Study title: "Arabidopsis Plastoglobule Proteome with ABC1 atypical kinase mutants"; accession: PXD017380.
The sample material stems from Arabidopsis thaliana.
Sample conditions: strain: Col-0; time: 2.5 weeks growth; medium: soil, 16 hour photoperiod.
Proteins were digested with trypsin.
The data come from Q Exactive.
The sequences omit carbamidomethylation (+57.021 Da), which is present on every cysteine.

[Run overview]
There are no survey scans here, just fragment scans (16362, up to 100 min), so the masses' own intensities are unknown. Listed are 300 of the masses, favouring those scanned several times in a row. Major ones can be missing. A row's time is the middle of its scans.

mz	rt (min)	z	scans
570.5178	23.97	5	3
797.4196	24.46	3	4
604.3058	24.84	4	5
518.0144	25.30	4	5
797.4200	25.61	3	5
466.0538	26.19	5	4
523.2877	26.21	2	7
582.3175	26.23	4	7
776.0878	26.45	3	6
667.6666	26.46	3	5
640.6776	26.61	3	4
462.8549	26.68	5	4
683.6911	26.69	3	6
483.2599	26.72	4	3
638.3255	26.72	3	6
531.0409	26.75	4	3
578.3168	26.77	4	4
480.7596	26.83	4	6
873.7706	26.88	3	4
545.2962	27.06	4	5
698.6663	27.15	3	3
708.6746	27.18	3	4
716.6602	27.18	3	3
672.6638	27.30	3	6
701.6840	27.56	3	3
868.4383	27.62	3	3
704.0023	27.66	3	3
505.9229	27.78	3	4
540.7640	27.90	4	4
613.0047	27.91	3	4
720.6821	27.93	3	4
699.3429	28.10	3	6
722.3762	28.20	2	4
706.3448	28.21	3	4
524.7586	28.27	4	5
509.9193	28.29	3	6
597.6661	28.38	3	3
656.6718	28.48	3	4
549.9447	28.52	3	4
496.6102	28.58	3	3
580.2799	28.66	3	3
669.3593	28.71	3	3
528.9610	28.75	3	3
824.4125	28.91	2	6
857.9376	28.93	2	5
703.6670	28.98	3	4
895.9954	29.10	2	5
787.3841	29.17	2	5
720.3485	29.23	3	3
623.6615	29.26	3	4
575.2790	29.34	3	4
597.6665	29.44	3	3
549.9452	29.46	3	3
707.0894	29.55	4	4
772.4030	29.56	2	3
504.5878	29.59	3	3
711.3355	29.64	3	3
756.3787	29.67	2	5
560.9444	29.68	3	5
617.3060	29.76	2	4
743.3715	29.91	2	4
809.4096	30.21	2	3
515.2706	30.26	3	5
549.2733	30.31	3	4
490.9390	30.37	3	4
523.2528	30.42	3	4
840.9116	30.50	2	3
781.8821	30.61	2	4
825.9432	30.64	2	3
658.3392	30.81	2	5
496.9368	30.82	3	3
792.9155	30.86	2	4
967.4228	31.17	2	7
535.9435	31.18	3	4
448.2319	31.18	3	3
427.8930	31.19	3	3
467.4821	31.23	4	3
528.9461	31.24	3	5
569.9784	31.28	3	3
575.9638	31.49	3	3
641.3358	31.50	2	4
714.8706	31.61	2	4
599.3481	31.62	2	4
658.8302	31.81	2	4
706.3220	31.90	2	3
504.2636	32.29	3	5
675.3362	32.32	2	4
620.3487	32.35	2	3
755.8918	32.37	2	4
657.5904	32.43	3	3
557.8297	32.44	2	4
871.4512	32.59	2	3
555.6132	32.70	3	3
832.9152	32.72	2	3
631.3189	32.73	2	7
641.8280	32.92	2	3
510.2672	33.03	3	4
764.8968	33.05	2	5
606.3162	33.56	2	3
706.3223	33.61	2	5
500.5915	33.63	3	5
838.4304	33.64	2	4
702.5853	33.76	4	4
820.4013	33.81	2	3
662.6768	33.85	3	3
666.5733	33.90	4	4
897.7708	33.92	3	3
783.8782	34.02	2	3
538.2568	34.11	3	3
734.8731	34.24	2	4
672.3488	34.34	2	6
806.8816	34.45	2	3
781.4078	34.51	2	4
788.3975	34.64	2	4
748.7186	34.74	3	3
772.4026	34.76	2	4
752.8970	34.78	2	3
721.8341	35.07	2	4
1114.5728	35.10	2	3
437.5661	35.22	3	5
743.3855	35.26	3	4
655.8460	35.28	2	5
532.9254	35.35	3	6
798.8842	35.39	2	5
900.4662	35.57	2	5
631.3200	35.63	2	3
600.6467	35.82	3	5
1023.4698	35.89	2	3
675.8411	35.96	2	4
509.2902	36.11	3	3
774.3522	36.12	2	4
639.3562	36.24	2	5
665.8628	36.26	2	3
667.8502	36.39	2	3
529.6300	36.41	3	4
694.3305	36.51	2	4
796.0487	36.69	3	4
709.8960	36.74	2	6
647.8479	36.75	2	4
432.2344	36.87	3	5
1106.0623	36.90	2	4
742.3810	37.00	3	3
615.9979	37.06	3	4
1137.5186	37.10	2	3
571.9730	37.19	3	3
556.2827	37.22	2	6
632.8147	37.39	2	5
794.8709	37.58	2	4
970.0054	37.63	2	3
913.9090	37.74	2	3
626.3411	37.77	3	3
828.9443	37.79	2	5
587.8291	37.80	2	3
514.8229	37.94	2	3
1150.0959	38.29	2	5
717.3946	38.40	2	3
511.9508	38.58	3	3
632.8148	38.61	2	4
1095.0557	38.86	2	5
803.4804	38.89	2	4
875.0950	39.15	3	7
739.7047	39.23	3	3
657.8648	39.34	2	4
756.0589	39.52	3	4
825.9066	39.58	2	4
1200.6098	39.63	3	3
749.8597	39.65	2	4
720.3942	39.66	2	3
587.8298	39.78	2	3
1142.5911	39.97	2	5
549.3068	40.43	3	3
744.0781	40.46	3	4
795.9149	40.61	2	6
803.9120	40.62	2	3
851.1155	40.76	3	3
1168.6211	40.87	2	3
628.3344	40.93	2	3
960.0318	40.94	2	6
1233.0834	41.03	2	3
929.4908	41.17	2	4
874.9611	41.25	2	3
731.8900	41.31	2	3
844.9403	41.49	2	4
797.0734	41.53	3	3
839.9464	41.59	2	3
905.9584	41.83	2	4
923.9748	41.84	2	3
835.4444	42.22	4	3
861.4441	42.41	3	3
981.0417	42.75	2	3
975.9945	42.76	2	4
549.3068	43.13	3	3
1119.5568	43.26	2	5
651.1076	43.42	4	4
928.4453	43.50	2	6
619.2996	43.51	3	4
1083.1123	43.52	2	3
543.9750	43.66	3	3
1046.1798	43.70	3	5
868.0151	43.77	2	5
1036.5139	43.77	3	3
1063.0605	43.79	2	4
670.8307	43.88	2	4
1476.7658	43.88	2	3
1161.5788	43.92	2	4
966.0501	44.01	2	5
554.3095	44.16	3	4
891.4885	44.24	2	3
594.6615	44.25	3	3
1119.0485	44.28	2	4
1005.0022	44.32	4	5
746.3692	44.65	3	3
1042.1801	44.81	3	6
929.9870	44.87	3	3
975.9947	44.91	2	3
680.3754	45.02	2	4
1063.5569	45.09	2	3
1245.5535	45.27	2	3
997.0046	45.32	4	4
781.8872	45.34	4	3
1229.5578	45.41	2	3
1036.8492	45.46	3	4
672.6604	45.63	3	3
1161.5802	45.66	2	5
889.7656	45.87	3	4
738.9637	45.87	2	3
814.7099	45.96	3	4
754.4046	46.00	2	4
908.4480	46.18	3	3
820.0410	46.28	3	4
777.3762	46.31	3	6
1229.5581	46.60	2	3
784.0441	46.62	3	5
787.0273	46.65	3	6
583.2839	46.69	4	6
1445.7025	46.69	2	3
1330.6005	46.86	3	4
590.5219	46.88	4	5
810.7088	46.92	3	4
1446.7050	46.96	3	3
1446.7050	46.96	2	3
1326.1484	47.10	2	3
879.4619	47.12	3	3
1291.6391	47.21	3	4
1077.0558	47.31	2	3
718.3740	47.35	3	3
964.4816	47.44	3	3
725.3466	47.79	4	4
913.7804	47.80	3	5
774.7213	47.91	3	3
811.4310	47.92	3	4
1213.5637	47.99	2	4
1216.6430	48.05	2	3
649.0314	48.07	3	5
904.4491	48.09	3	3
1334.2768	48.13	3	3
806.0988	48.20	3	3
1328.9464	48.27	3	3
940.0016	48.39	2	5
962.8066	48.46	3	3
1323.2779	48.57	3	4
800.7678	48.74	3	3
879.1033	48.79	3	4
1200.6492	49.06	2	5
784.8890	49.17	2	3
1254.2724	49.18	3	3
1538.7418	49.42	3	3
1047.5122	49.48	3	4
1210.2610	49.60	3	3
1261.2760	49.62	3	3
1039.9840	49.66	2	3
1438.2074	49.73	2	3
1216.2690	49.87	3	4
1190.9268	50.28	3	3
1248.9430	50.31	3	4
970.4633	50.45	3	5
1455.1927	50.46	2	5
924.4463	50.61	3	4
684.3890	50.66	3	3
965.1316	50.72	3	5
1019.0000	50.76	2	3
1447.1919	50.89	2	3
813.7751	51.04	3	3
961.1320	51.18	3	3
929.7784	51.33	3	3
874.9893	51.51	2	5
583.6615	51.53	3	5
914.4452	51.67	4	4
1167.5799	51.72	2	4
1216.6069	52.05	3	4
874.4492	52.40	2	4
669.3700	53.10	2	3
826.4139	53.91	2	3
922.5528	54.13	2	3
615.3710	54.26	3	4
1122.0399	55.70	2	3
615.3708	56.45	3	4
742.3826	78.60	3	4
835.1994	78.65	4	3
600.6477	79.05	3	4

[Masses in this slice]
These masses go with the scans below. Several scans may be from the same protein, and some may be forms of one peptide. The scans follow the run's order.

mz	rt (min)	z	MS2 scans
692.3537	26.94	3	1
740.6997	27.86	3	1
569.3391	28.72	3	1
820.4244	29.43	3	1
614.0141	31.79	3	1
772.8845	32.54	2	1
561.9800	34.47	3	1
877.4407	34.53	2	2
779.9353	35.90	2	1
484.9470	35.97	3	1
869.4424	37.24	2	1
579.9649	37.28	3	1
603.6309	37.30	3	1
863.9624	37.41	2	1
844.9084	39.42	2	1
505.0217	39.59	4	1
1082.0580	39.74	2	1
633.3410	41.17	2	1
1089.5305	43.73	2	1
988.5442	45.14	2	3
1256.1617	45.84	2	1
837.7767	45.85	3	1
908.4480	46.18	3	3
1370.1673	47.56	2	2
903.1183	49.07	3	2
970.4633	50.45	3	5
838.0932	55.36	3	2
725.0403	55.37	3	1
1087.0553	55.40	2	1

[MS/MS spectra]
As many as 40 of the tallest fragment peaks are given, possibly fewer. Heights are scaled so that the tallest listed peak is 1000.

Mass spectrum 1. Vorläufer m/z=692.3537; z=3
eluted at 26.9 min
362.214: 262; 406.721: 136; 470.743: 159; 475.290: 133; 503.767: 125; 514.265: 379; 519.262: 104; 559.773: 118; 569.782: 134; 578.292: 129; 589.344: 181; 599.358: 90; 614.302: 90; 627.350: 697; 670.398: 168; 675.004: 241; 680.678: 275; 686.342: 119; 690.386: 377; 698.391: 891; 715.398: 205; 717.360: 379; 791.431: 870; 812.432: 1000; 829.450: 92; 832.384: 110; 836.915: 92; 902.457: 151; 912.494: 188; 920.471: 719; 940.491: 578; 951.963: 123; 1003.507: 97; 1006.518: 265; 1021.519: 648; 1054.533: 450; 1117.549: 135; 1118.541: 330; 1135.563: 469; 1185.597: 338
Sequence: IRDELANQNTETTNLTNK (99%)
Annotated peaks:
812.43	b7
698.39	b6
791.43	y7
920.47	y8
627.35	b5
1021.52	y9
940.49	b8
1135.56	y10
1054.53	b9
514.27	b4
690.39	y6
1118.54	y10-NH3
912.49	a8
470.74	b8^2
902.46	y8-H2O
406.72	b7^2
1117.55	y10-H2O
569.78	b10-NH3^2
475.29	y4
578.29	b10^2
686.34	parent-H2O^3
559.77	y10-NH3^2
519.26	b9-NH3^2
1003.51	y9-H2O
836.92	y15-H2O^2
599.36	a5

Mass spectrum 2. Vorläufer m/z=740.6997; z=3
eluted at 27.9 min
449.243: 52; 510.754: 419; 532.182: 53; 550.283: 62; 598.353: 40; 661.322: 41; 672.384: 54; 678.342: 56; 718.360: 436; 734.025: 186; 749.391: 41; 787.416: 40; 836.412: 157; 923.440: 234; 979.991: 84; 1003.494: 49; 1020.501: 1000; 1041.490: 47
Sequence: LQSVGISSGGADGAPSSAQTGGTSK (90%)
Annotated peaks:
1020.50	y11
510.75	y11^2
923.44	y10
836.41	y9
550.28	y6
678.34	y7
449.24	y5
749.39	y8
661.32	y7-NH3
598.35	b6

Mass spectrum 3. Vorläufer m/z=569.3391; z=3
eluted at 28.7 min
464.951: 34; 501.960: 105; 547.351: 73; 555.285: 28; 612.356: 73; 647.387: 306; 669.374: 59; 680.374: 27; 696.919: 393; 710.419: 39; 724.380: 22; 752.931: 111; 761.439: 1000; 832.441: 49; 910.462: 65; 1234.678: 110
Sequence: AIEVAEKVRPVPEIR (90%)
Annotated peaks:
761.44	y13^2
696.92	y12^2
647.39	y11^2
752.93	y13-NH3^2
547.35	y9^2
710.42	y6
464.95	y12^3
724.38	b7-NH3

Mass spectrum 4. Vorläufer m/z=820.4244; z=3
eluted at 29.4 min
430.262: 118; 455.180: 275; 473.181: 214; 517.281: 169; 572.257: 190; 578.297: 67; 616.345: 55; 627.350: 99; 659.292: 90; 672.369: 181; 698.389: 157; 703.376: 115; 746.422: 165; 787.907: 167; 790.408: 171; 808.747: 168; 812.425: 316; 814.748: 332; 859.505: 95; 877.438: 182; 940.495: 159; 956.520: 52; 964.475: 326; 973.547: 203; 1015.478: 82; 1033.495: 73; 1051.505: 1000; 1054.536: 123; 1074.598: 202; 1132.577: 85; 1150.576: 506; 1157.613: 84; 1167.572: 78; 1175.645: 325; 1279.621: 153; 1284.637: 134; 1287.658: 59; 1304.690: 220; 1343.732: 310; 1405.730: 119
Relative to scan 1, the neutral mass is about 384.21 Da heavier. The peaks in common include that scan's b5, b6, b7, b8, b9 and b10^2. Moved by the same mass: scan 1's y4 to 859.51 (y7 here), y6 to 1074.60 (y9 here), y7 to 1175.65 (y10 here), y8 to 1304.69 (y11 here), y9 to 1405.73 (y12 here).
Sequence: IRDELANQNTETTNLTNKLDR (99%)
Annotated peaks:
814.75	parent-NH3^3
1175.65	y10
812.43	b7
1304.69	y11
973.55	y8
1074.60	y9
746.42	y6
940.50	b8
698.39	b6
1284.64	b11
1054.54	b9
1405.73	y12
430.26	y7^2
703.38	y12^2
627.35	b5
859.51	y7
578.30	b10^2
1287.66	y11-NH3
956.52	y8-NH3

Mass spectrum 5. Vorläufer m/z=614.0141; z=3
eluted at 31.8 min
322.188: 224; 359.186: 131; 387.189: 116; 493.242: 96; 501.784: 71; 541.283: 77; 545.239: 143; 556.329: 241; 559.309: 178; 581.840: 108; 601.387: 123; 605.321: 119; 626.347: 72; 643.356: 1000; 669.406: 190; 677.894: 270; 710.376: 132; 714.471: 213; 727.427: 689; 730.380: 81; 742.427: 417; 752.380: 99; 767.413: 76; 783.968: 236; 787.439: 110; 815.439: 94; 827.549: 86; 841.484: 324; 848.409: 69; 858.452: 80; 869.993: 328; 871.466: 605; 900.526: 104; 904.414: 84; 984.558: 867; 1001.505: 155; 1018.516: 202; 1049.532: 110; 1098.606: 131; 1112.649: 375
Sequence: TGDIVEIKLEVPENKR (99%)
Annotated peaks:
643.36	y5
984.56	y8
727.43	y12^2
871.47	y7
742.43	y6
1112.65	y9
869.99	y15^2
841.48	y14^2
677.89	y11^2
783.97	y13^2
710.38	b7-H2O
1098.61	b10
387.19	b4

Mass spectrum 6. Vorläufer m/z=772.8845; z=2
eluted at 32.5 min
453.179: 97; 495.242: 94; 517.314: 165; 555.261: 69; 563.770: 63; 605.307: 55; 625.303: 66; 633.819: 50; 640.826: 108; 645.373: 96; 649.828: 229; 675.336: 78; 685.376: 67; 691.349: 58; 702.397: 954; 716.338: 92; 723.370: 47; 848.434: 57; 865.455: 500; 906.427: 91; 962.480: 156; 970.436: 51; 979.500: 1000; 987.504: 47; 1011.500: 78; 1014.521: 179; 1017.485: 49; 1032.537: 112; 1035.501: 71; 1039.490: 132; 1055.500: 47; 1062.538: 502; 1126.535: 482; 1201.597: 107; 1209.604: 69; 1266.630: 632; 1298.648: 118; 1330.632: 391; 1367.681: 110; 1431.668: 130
Sequence: ITGFM(+15.99)NYGQQTLR (99%)
Annotated peaks:
979.50	y8
702.40	y6
1266.63	y11-CH4SO
1062.54	y9-CH4SO
865.46	y7
1126.54	y9
1330.63	y11
517.31	y4
962.48	y8-NH3
1431.67	y12
1367.68	y12-CH4SO
453.18	int(TGFM(+15.99))
645.37	y5
716.34	y12^2
1209.60	y10-CH4SO
555.26	y9-NH3^2
685.38	y6-NH3
563.77	y9^2
848.43	y7-NH3

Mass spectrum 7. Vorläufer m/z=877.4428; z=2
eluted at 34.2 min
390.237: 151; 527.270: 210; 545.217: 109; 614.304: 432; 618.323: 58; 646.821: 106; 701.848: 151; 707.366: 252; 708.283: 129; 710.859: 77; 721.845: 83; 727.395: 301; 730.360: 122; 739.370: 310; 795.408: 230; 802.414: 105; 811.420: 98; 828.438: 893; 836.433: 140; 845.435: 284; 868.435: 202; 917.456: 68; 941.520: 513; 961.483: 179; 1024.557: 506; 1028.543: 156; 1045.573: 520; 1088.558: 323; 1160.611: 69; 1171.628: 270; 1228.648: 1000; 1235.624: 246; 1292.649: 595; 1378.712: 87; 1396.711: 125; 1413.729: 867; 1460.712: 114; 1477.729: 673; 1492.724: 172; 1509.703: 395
Sequence: YIGQGFM(+15.99)ITLSHTNR (99%)
Annotated peaks:
1228.65	y11-CH4SO
828.44	y7
1413.73	y13-CH4SO
1477.73	y13
1292.65	y11
941.52	y8
1024.56	y9-CH4SO
614.30	y5
1088.56	y9
739.37	y13^2
727.40	y6
1171.63	y10-CH4SO
707.37	y13-CH4SO^2
1235.62	y10
527.27	y4
868.44	parent-H2O^2
701.85	y12-H2O^2
730.36	y13-H2O^2
1460.71	y13-NH3
646.82	y11^2
811.42	y7-NH3
710.86	y12^2
618.32	y10^2

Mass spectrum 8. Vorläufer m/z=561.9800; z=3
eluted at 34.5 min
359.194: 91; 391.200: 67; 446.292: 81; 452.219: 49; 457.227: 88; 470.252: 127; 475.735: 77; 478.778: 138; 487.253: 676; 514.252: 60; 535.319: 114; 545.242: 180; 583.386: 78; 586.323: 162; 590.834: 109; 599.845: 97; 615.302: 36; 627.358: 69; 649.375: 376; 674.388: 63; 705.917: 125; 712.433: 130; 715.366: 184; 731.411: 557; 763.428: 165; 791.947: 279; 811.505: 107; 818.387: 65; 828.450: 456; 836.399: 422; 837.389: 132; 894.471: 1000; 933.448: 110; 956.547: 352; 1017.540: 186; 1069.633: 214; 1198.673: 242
Compared with scan 5, the neutral mass is about 156.10 Da lighter. Shifted by that mass: scan 5's y5 to 487.25 (y4 here), y6 to 586.32 (y5 here), y7 to 715.37 (y6 here), y8 to 828.45 (y7 here), y9 to 956.55 (y8 here).
Sequence: TGDIVEIKLEVPENK (99%)
Annotated peaks:
487.25	y4
828.45	y7
649.38	y11^2
956.55	y8
791.95	y14^2
1198.67	y10
1069.63	y9
715.37	y6
763.43	y13^2
586.32	y5
478.78	y8^2
705.92	y12^2
535.32	y9^2
590.83	b11-NH3^2
599.85	y10^2
615.30	b6

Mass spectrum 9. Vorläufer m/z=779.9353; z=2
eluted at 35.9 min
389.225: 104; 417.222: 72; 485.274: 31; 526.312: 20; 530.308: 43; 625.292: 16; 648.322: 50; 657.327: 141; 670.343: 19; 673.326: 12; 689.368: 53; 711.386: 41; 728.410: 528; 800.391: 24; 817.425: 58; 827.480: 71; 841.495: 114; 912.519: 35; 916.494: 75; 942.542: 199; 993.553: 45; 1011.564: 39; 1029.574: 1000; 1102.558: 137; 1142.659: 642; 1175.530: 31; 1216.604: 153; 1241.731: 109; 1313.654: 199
Sequence: YGPVISTIPQQLSR (90%)
Annotated peaks:
1029.57	y9
1142.66	y10
728.41	y6
942.54	y8
841.50	y7
1241.73	y11
711.39	y6-NH3
1011.56	y9-H2O

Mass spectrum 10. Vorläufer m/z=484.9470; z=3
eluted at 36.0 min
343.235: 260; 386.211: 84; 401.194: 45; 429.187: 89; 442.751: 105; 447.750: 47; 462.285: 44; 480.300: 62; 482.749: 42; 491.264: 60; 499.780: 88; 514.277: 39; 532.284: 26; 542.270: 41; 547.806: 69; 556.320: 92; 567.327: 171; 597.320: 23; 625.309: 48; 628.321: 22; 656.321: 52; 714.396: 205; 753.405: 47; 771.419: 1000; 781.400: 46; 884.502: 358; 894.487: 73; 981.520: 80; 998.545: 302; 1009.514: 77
Sequence: ELVLNLGFSHPVK (99%)
Annotated peaks:
771.42	y7
884.50	y8
998.55	y9
343.24	y3
714.40	y6
567.33	y5
442.75	y8^2
556.32	y10^2
429.19	int(GFSH)
499.78	y9^2
386.21	y7^2
981.52	y9-NH3
547.81	y10-NH3^2
480.30	y4
491.26	y9-NH3^2
753.41	y7-H2O
462.29	y4-H2O

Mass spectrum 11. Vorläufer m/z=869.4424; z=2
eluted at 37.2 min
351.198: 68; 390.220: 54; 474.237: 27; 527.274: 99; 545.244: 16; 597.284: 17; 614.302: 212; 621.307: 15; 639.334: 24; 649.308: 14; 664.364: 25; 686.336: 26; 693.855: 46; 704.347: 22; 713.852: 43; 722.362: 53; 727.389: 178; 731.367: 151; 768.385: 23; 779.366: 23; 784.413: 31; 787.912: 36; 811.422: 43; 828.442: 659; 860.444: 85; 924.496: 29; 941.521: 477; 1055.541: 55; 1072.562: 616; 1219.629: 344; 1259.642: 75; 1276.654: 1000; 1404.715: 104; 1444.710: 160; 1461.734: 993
Against scan 7, this peptide measures about 16.00 Da lighter. Shared peaks include scan 7's y4, y5, y6, y7 and y8. Shifted by that mass, divided by the ion's charge: scan 7's y9 to 1072.56, y10 to 1219.63, y11 to 1276.65, y13 to 1461.73, y13^2 to 731.37.
Sequence: YIGQGFMITLSHTNR (99%)
Annotated peaks:
1276.65	y11
1461.73	y13
828.44	y7
1072.56	y9
941.52	y8
1219.63	y10
614.30	y5
727.39	y6
1444.71	y13-NH3
731.37	y13^2
1404.72	y12
527.27	y4
860.44	parent-H2O^2
1055.54	y9-NH3
722.36	y13-H2O^2
693.86	y12-H2O^2
787.91	y14^2
924.50	y8-NH3
779.37	b7-H2O
597.28	y5-NH3
649.31	b6-NH3

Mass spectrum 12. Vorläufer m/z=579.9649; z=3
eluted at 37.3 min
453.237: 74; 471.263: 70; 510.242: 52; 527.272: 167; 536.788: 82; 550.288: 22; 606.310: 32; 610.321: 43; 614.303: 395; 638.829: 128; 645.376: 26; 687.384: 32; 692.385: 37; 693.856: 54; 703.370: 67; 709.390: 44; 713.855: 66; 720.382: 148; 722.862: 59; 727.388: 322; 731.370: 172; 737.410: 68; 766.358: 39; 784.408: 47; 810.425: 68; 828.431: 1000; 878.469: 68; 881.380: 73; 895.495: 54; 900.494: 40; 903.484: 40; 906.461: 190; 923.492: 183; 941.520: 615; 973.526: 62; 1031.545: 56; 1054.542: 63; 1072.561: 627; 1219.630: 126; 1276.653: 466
The same neutral mass as scan 11, at another charge and at about the same time. Shared peaks include scan 11's y5, y6, y7, y8, y9, y10, y11 and y13^2.
Sequence: YIGQGFMITLSHTNR (99%)
Annotated peaks:
828.43	y7
1072.56	y9
941.52	y8
1276.65	y11
614.30	y5
727.39	y6
731.37	y13^2
527.27	y4
638.83	y11^2
1219.63	y10
536.79	y9^2
471.26	y8^2
810.43	y7-H2O
1054.54	y9-H2O
722.86	y13-NH3^2
693.86	y12-H2O^2
510.24	y4-NH3
610.32	y10^2

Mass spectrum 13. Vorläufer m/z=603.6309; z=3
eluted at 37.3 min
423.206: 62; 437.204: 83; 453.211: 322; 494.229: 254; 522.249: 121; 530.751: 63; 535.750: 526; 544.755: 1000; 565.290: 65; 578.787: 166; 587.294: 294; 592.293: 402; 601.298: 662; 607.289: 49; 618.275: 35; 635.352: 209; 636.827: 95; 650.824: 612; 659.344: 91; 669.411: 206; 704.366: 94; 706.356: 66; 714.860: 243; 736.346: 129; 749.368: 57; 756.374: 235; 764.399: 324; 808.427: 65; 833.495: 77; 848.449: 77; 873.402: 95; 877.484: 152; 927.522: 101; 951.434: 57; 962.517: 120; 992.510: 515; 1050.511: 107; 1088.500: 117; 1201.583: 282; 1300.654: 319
Sequence: HLSDPWHNTIVQTFN (99%)
Annotated peaks:
544.76	b9^2
601.30	b10^2
650.82	b11^2
535.75	b9-H2O^2
592.29	b10-H2O^2
453.21	b4
1300.65	b11
1201.58	b10
494.23	b8^2
714.86	b12^2
756.37	b13-H2O^2
736.35	b6
1088.50	b9
873.40	b7
704.37	y6-NH3
437.20	b7^2
706.36	b12-NH3^2

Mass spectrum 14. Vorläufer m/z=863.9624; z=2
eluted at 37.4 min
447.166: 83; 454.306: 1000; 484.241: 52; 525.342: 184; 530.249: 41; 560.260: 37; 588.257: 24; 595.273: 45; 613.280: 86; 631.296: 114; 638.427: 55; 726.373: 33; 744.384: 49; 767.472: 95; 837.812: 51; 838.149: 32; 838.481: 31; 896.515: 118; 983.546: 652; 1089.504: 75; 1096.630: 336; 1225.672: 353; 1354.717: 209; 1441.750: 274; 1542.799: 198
Sequence: ALTSEEISEEIAPPLK (99%)
Annotated peaks:
454.31	y4
983.55	y9
1225.67	y11
1096.63	y10
1441.75	y13
1354.72	y12
1542.80	y14
525.34	y5
896.52	y8
631.30	b6
767.47	y7
1089.50	b10
638.43	y6
484.24	b5-H2O
744.38	b7
726.37	b7-H2O

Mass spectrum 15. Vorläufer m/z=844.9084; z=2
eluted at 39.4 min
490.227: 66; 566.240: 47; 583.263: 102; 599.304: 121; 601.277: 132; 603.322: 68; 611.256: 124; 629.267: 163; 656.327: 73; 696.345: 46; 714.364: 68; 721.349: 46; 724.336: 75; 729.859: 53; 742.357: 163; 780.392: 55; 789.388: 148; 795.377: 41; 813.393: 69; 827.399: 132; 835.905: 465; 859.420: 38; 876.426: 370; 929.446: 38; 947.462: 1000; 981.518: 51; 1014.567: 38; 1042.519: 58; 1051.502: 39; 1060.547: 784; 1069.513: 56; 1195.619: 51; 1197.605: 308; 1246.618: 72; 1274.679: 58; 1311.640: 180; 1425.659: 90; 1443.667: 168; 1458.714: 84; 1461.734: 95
Sequence: ETFNHLASWLEDAR (99%)
Annotated peaks:
947.46	y8
1060.55	y9
835.91	parent-H2O^2
876.43	y7
1197.61	y10
1311.64	y11
1443.67	b12
742.36	b6
629.27	b5
789.39	y6
601.28	a5
611.26	b5-H2O
599.30	y10^2
1425.66	b12-H2O
1458.71	y12
724.34	b6-H2O
656.33	y11^2
813.39	b7
714.36	a6
603.32	y5
490.23	y4
1042.52	y9-H2O
780.39	y13^2
729.86	y12^2
721.35	y12-NH3^2
795.38	b7-H2O
929.45	y8-H2O

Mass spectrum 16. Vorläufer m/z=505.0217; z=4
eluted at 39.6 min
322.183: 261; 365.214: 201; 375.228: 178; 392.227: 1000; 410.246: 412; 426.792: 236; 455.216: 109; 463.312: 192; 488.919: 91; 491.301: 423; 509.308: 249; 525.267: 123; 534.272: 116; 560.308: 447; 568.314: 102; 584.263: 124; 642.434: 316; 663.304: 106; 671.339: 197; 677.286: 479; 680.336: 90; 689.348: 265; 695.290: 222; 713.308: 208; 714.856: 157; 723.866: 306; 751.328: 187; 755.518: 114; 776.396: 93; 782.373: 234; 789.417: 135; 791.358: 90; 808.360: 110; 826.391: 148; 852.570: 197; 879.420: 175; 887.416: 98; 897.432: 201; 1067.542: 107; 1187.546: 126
Sequence: QPIAVPSNVTIALEGQDLK with an aluminium ion in place of three protons (+23.958 Da); the site is not settled (40%); anything else (60%)
Annotated peaks:
392.23	b4-H2O
560.31	y5
491.30	b5-H2O
410.25	b4
322.18	b3-NH3
509.31	b5
695.29	y6-H2O
713.31	y6
897.43	y8
375.23	y3
879.42	y8-H2O
826.39	y7
789.42	b8-H2O

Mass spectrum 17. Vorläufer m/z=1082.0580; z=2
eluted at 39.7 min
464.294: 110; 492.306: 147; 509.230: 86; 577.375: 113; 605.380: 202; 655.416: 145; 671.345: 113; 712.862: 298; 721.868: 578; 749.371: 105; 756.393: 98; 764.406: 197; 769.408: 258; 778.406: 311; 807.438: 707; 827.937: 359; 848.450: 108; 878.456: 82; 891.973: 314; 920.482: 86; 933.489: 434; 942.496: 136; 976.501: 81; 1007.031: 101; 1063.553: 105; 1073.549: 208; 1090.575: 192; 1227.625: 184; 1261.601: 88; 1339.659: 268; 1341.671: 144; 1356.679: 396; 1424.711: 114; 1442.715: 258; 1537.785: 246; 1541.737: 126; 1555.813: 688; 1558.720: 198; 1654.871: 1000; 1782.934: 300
Compared with scan 13, the neutral mass is about 354.23 Da heavier. Moved by the same mass, divided by the ion's charge: that scan's b4 to 807.44 (b7 here), b6 to 1090.58 (b9 here), b7 to 1227.63 (b10 here), b8^2 to 671.35 (b11^2 here), b9 to 1442.72 (b12 here).
Sequence: LLQHLSDPWHNTIVQTFN (99%)
Annotated peaks:
1654.87	b14
807.44	b7
1555.81	b13
721.87	b12^2
933.49	b16-H2O^2
1356.68	y11
827.94	b14^2
891.97	b15^2
778.41	b13^2
1782.93	b15
712.86	b12-H2O^2
1339.66	y11-NH3
769.41	b13-H2O^2
1442.72	b12
1537.79	b13-H2O
1073.55	y9
605.38	b5
1558.72	y13
1090.58	b9
1227.63	b10
1341.67	b11
942.50	b16^2
1424.71	b12-H2O
671.35	b11^2
749.37	int(PWHNTI)
1007.03	b17-H2O^2
509.23	y4

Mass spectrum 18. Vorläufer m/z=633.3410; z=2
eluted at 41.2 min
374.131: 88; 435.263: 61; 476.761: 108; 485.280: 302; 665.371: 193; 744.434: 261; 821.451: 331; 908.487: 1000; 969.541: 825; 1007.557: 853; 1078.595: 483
Sequence: WAVSGVTEFLR as its M+1 isotope (99%)
Annotated peaks:
908.49	y8
1007.56	y9
1078.60	y10
821.45	y7
665.37	y5
435.26	y3

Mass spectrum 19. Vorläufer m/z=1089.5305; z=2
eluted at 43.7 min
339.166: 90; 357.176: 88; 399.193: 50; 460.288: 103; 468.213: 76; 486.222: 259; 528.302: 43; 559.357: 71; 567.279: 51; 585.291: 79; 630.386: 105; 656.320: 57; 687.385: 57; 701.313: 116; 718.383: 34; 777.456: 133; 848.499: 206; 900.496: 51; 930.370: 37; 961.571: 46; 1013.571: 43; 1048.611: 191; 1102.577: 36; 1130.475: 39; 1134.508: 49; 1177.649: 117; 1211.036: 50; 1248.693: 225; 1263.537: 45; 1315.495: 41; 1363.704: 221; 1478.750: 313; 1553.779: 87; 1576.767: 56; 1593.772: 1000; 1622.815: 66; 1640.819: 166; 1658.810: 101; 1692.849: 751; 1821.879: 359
Sequence: SPTAEVDDDAESLAFAVELAK (99%)
Annotated peaks:
1593.77	y15
1692.85	y16
1821.88	y17
1478.75	y14
486.22	b5
1248.69	y12
1363.70	y13
848.50	y8
1048.61	y10
777.46	y7
1177.65	y11
630.39	y6
339.17	b4-H2O
357.18	b4
585.29	b6
468.21	b5-H2O
1576.77	y15-NH3
567.28	b6-H2O
961.57	y9
930.37	b9

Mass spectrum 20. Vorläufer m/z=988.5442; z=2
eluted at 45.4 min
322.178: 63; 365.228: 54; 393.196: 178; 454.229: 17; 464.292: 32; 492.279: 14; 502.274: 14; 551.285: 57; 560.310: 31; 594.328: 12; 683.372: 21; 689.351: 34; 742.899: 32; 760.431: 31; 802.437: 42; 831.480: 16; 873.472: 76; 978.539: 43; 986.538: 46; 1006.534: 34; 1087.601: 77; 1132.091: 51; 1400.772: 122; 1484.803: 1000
Sequence: (-17.03)-QPIAVPSNVTIALEGQDLK (90%)
Annotated peaks:
1484.80	y14
1087.60	y10
873.47	y8
322.18	b3
802.44	y7
689.35	y6
742.90	y14^2
464.29	a5
560.31	y5
492.28	b5

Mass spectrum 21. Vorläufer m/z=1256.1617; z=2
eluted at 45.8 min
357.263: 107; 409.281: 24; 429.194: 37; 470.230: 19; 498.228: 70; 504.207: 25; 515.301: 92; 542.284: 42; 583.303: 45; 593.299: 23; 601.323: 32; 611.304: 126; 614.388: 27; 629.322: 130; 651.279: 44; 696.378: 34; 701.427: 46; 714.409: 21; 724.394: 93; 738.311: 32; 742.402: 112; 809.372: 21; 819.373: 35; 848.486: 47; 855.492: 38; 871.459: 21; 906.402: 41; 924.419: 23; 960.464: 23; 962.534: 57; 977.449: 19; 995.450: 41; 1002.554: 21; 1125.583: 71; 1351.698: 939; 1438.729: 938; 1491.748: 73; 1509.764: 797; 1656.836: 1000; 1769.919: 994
Sequence: ILEADSILFASPEYNFSVSAPLK (99%)
Annotated peaks:
1656.84	y15
1769.92	y16
1351.70	y12
1438.73	y13
1509.76	y14
629.32	b6
611.30	b6-H2O
742.40	b7
724.39	b7-H2O
1491.75	y14-H2O
962.53	y9
848.49	y8
701.43	y7
651.28	int(PEYNF)
542.28	b5
855.49	b8
738.31	int(PEYNFS)
601.32	a6
614.39	y6
714.41	a7
1002.55	b9

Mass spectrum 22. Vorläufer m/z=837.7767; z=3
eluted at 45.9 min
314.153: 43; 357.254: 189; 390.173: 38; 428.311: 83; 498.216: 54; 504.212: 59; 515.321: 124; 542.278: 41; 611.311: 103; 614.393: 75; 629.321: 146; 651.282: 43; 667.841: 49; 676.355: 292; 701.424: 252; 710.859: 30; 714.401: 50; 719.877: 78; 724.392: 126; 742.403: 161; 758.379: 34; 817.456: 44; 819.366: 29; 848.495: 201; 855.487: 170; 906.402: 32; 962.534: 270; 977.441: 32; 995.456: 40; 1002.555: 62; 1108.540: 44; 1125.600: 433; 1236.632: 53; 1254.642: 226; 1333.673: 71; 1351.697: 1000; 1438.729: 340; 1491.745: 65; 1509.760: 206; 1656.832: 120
The same neutral mass as scan 21, in a different charge state and at about the same time. Recurring here: scan 21's y6, y7, y8, y9, y12, y13, y14 and y15.
Sequence: ILEADSILFASPEYNFSVSAPLK (99%)
Annotated peaks:
1351.70	y12
1125.60	y10
1438.73	y13
676.36	y12^2
962.53	y9
701.42	y7
1254.64	y11
1509.76	y14
848.50	y8
357.25	y3
855.49	b8
742.40	b7
629.32	b6
724.39	b7-H2O
515.32	y5
1656.83	y15
611.31	b6-H2O
719.88	y13^2
614.39	y6
1333.67	y12-H2O
1491.75	y14-H2O
1002.56	b9
504.21	int(PEYN)
1236.63	y11-H2O
667.84	y12-NH3^2
651.28	int(PEYNF)
542.28	b5
710.86	y13-H2O^2

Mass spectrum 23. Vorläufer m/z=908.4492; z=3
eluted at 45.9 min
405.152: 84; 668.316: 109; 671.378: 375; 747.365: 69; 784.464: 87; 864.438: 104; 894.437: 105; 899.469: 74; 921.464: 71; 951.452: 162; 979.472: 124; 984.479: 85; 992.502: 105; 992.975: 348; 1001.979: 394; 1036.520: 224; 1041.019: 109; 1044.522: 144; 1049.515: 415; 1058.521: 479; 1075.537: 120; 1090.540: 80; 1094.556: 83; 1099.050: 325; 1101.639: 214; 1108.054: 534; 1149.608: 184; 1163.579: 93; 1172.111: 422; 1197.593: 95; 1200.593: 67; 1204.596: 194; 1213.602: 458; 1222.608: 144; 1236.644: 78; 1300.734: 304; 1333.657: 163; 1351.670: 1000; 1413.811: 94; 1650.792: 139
Compared with scan 17, the neutral mass is about 560.22 Da heavier. Moved by the same mass, divided by the ion's charge: scan 17's b9 to 1650.79 (b14 here), b11^2 to 951.45 (b16^2 here), b12^2 to 1001.98 (b17^2 here), b13^2 to 1058.52 (b18^2 here), b14^2 to 1108.05 (b19^2 here).
Sequence: GPFENLLQHLSDPW(+15.99)HNTIVQTFN (55%); GPFENLLQHLSDP(+15.99)WHNTIVQTFN (15%); GPFENLLQHLSDPWH(+15.99)NTIVQTFN (5%); anything else (25%)
Same sequence; the site is what is uncertain.
Annotated peaks (top candidate):
1351.67	b12
1108.05	b19^2
1058.52	b18^2
1213.60	b21-H2O^2
1049.52	b18-H2O^2
1001.98	b17^2
992.98	b17-H2O^2
1099.05	b19-H2O^2
1036.52	b9
1149.61	b10
1333.66	y22^2
951.45	b16^2
1222.61	b21^2
1650.79	b14
894.44	b15^2
1163.58	b20-NH3^2
1236.64	b11
899.47	b8

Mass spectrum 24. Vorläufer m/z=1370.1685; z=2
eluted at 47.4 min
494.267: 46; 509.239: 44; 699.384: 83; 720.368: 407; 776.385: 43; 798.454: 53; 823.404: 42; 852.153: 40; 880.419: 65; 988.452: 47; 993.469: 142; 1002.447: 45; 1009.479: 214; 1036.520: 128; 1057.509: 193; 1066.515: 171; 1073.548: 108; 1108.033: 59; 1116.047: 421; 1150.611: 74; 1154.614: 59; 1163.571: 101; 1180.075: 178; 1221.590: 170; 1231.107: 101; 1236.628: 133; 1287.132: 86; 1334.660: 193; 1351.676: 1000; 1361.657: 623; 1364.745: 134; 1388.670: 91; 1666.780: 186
Sequence: GPFENLLQHLSDPW(+31.99)HNTIVQTFN (40%); anything else (60%)
Annotated peaks:
1351.68	b12
1361.66	parent-NH3^2
1116.05	b19^2
1057.51	b18-H2O^2
1334.66	b12-NH3
1666.78	b14
1180.08	b20^2
1066.52	b18^2
1221.59	b21-H2O^2
1236.63	b11
1036.52	b9
1073.55	y9
1388.67	y11
509.24	y4

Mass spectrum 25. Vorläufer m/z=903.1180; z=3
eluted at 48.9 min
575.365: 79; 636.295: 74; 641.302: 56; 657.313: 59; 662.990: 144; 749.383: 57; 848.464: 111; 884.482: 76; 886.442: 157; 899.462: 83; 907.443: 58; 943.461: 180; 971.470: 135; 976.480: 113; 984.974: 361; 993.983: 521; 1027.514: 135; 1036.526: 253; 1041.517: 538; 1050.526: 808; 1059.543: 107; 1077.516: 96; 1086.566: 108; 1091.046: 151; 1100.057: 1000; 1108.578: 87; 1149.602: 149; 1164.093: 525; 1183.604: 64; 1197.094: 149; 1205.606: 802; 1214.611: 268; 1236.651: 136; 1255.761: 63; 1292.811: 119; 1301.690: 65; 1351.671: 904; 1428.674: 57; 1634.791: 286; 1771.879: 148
Against scan 17, the neutral mass is about 544.23 Da heavier. Shifted by that mass, divided by the ion's charge: that scan's b5 to 1149.60 (b10 here), b7 to 1351.67 (b12 here), b9 to 1634.79 (b14 here), b10 to 1771.88 (b15 here), b11^2 to 943.46 (b16^2 here).
Sequence: GPFENLLQHLSDPWHNTIVQTFN (99%)
Annotated peaks:
1100.06	b19^2
1351.67	b12
1050.53	b18^2
1205.61	b21-H2O^2
1041.52	b18-H2O^2
1164.09	b20^2
993.98	b17^2
984.97	b17-H2O^2
1634.79	b14
1214.61	b21^2
1036.53	b9
943.46	b16^2
886.44	b15^2
1091.05	b19-H2O^2
1149.60	b10
1771.88	b15
1236.65	b11
899.46	b8
636.30	int(PWHNT)
749.38	int(PWHNTI)
641.30	b6-NH3

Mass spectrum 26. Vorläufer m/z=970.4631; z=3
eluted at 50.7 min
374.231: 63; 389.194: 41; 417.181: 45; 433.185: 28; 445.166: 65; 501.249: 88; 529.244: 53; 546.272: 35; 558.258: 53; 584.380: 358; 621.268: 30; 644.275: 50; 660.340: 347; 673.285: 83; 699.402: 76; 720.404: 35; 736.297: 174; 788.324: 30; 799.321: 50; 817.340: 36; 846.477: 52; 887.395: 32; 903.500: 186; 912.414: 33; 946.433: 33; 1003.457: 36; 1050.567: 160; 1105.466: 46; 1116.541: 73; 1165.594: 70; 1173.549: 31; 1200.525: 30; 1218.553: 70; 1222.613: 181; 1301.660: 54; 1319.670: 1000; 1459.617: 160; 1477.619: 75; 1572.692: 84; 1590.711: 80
Sequence: none found

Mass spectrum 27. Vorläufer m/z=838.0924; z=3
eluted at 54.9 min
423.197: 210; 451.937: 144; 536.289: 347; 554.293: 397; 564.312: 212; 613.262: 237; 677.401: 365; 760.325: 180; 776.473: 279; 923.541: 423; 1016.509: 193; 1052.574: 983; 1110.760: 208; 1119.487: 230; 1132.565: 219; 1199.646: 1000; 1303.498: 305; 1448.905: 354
Sequence: NPQTIPTDGQNFFEFVLEFIR (90%)
Annotated peaks:
1199.65	y9
1052.57	y8
923.54	y7
554.29	b5
677.40	y5
536.29	b5-H2O
776.47	y6
564.31	y4
423.20	b4-H2O

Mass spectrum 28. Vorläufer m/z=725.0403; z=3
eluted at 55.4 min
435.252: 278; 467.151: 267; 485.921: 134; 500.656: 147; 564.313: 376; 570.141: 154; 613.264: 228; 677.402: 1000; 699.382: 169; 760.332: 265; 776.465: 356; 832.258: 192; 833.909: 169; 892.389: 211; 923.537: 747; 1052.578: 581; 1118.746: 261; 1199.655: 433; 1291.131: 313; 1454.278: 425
Against scan 27, the neutral mass is about 339.16 Da lighter. Recurring here: that scan's y4, y5, y6, y7, y8 and y9.
Sequence: TIPTDGQNFFEFVLEFIR (90%)
Annotated peaks:
677.40	y5
923.54	y7
1052.58	y8
1199.66	y9
564.31	y4
776.47	y6

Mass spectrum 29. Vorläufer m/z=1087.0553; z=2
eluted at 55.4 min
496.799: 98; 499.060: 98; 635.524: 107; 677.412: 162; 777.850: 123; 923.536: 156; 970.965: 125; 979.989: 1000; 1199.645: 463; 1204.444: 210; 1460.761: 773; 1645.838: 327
Sequence: TIPTDGQNFFEFVLEFIR (90%)
Annotated peaks:
979.99	y16^2
1460.76	y11
1199.65	y9
1645.84	y13
923.54	y7

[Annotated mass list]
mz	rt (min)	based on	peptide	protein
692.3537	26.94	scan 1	IRDELANQNTETTNLTNK	hypothetical protein (A0A7G2ECP8)
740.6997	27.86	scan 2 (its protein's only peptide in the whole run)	LQSVGISSGGADGAPSSAQTGGTSK	hypothetical protein (A0A7G2F7P3) (rests on one peptide)
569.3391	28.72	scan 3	AIEVAEKVRPVPEIR	At4g17560
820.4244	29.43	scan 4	IRDELANQNTETTNLTNKLDR	hypothetical protein (A0A7G2ECP8)
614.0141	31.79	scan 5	TGDIVEIKLEVPENKR	At4g17560 (or a close relative)
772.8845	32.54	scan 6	ITGFM(+15.99)NYGQQTLR	ndhI
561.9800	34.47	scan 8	TGDIVEIKLEVPENK	At4g17560 (or a close relative)
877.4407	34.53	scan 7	YIGQGFM(+15.99)ITLSHTNR	ndhI
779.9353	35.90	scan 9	YGPVISTIPQQLSR	CFIS2
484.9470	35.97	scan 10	ELVLNLGFSHPVK	RPL6
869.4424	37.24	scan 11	YIGQGFMITLSHTNR	ndhI
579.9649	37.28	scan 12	YIGQGFMITLSHTNR	ndhI
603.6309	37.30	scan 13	HLSDPWHNTIVQTFN	LHCA4
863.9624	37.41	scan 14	ALTSEEISEEIAPPLK	hypothetical protein (A0A7G2ELC8)
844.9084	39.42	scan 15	ETFNHLASWLEDAR	RABB1B (or a close relative)
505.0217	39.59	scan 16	QPIAVPSNVTIALEGQDLK + an aluminium ion in place of three protons (+23.958 Da) (site open) (only a guess)	RPL6, if the peptide is right
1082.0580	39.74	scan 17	LLQHLSDPWHNTIVQTFN	LHCA4
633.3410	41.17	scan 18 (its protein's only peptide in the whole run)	WAVSGVTEFLR as its M+1 isotope	Uncharacterized protein (A0A178V5M3) (rests on one peptide)
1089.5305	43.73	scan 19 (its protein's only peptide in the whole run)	SPTAEVDDDAESLAFAVELAK	IJ (rests on one peptide)
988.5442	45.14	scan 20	(-17.03)-QPIAVPSNVTIALEGQDLK	RPL6
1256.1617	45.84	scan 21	ILEADSILFASPEYNFSVSAPLK	NQR
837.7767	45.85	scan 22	ILEADSILFASPEYNFSVSAPLK	NQR
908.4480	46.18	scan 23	GPFENLLQHLSDPW(+15.99)HNTIVQTFN (uncertain)	LHCA4, if the peptide is right
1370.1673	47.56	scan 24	GPFENLLQHLSDPW(+31.99)HNTIVQTFN (only a guess)	LHCA4, if the peptide is right
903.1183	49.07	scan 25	GPFENLLQHLSDPWHNTIVQTFN	LHCA4
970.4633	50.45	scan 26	unlabelled	-
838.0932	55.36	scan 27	NPQTIPTDGQNFFEFVLEFIR	rps2
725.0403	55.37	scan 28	TIPTDGQNFFEFVLEFIR	rps2
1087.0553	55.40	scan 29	TIPTDGQNFFEFVLEFIR	rps2

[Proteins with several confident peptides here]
- Scans 1 and 4: 2 peptides of hypothetical protein (AT9943_LOCUS6875, A0A7G2ECP8). These scans cover residues 143-163 of its 552 residues.
- Scans 3, 5 and 8: 3 peptides of Large ribosomal subunit protein bL19cz (At4g17560, Q8W463). These scans cover residues 122-152 of its 225 residues. 2 of the peptides could also come from a close relative.
- Scans 6, 7, 11 and 12: 2 peptides of NAD(P)H-quinone oxidoreductase subunit I, chloroplastic (ndhI, P56755). These scans cover residues 5-17 and 21-35 of its 172 residues.
- Scans 10 and 20: 2 peptides of Large ribosomal subunit protein uL6c (RPL6, O23049). These scans cover residues 49-67 and 145-157 of its 223 residues. Scan 16 may belong here too.
- Scans 13, 17 and 25: 3 peptides of Chlorophyll a-b binding protein 4, chloroplastic (LHCA4, P27521). These scans cover residues 229-251 of its 251 residues. Scans 23 and 24 may belong here too.
- Scans 27, 28 and 29: 2 peptides of Small ribosomal subunit protein uS2c (rps2, A0A7G2FND8). These scans cover residues 234-254 of its 319 residues.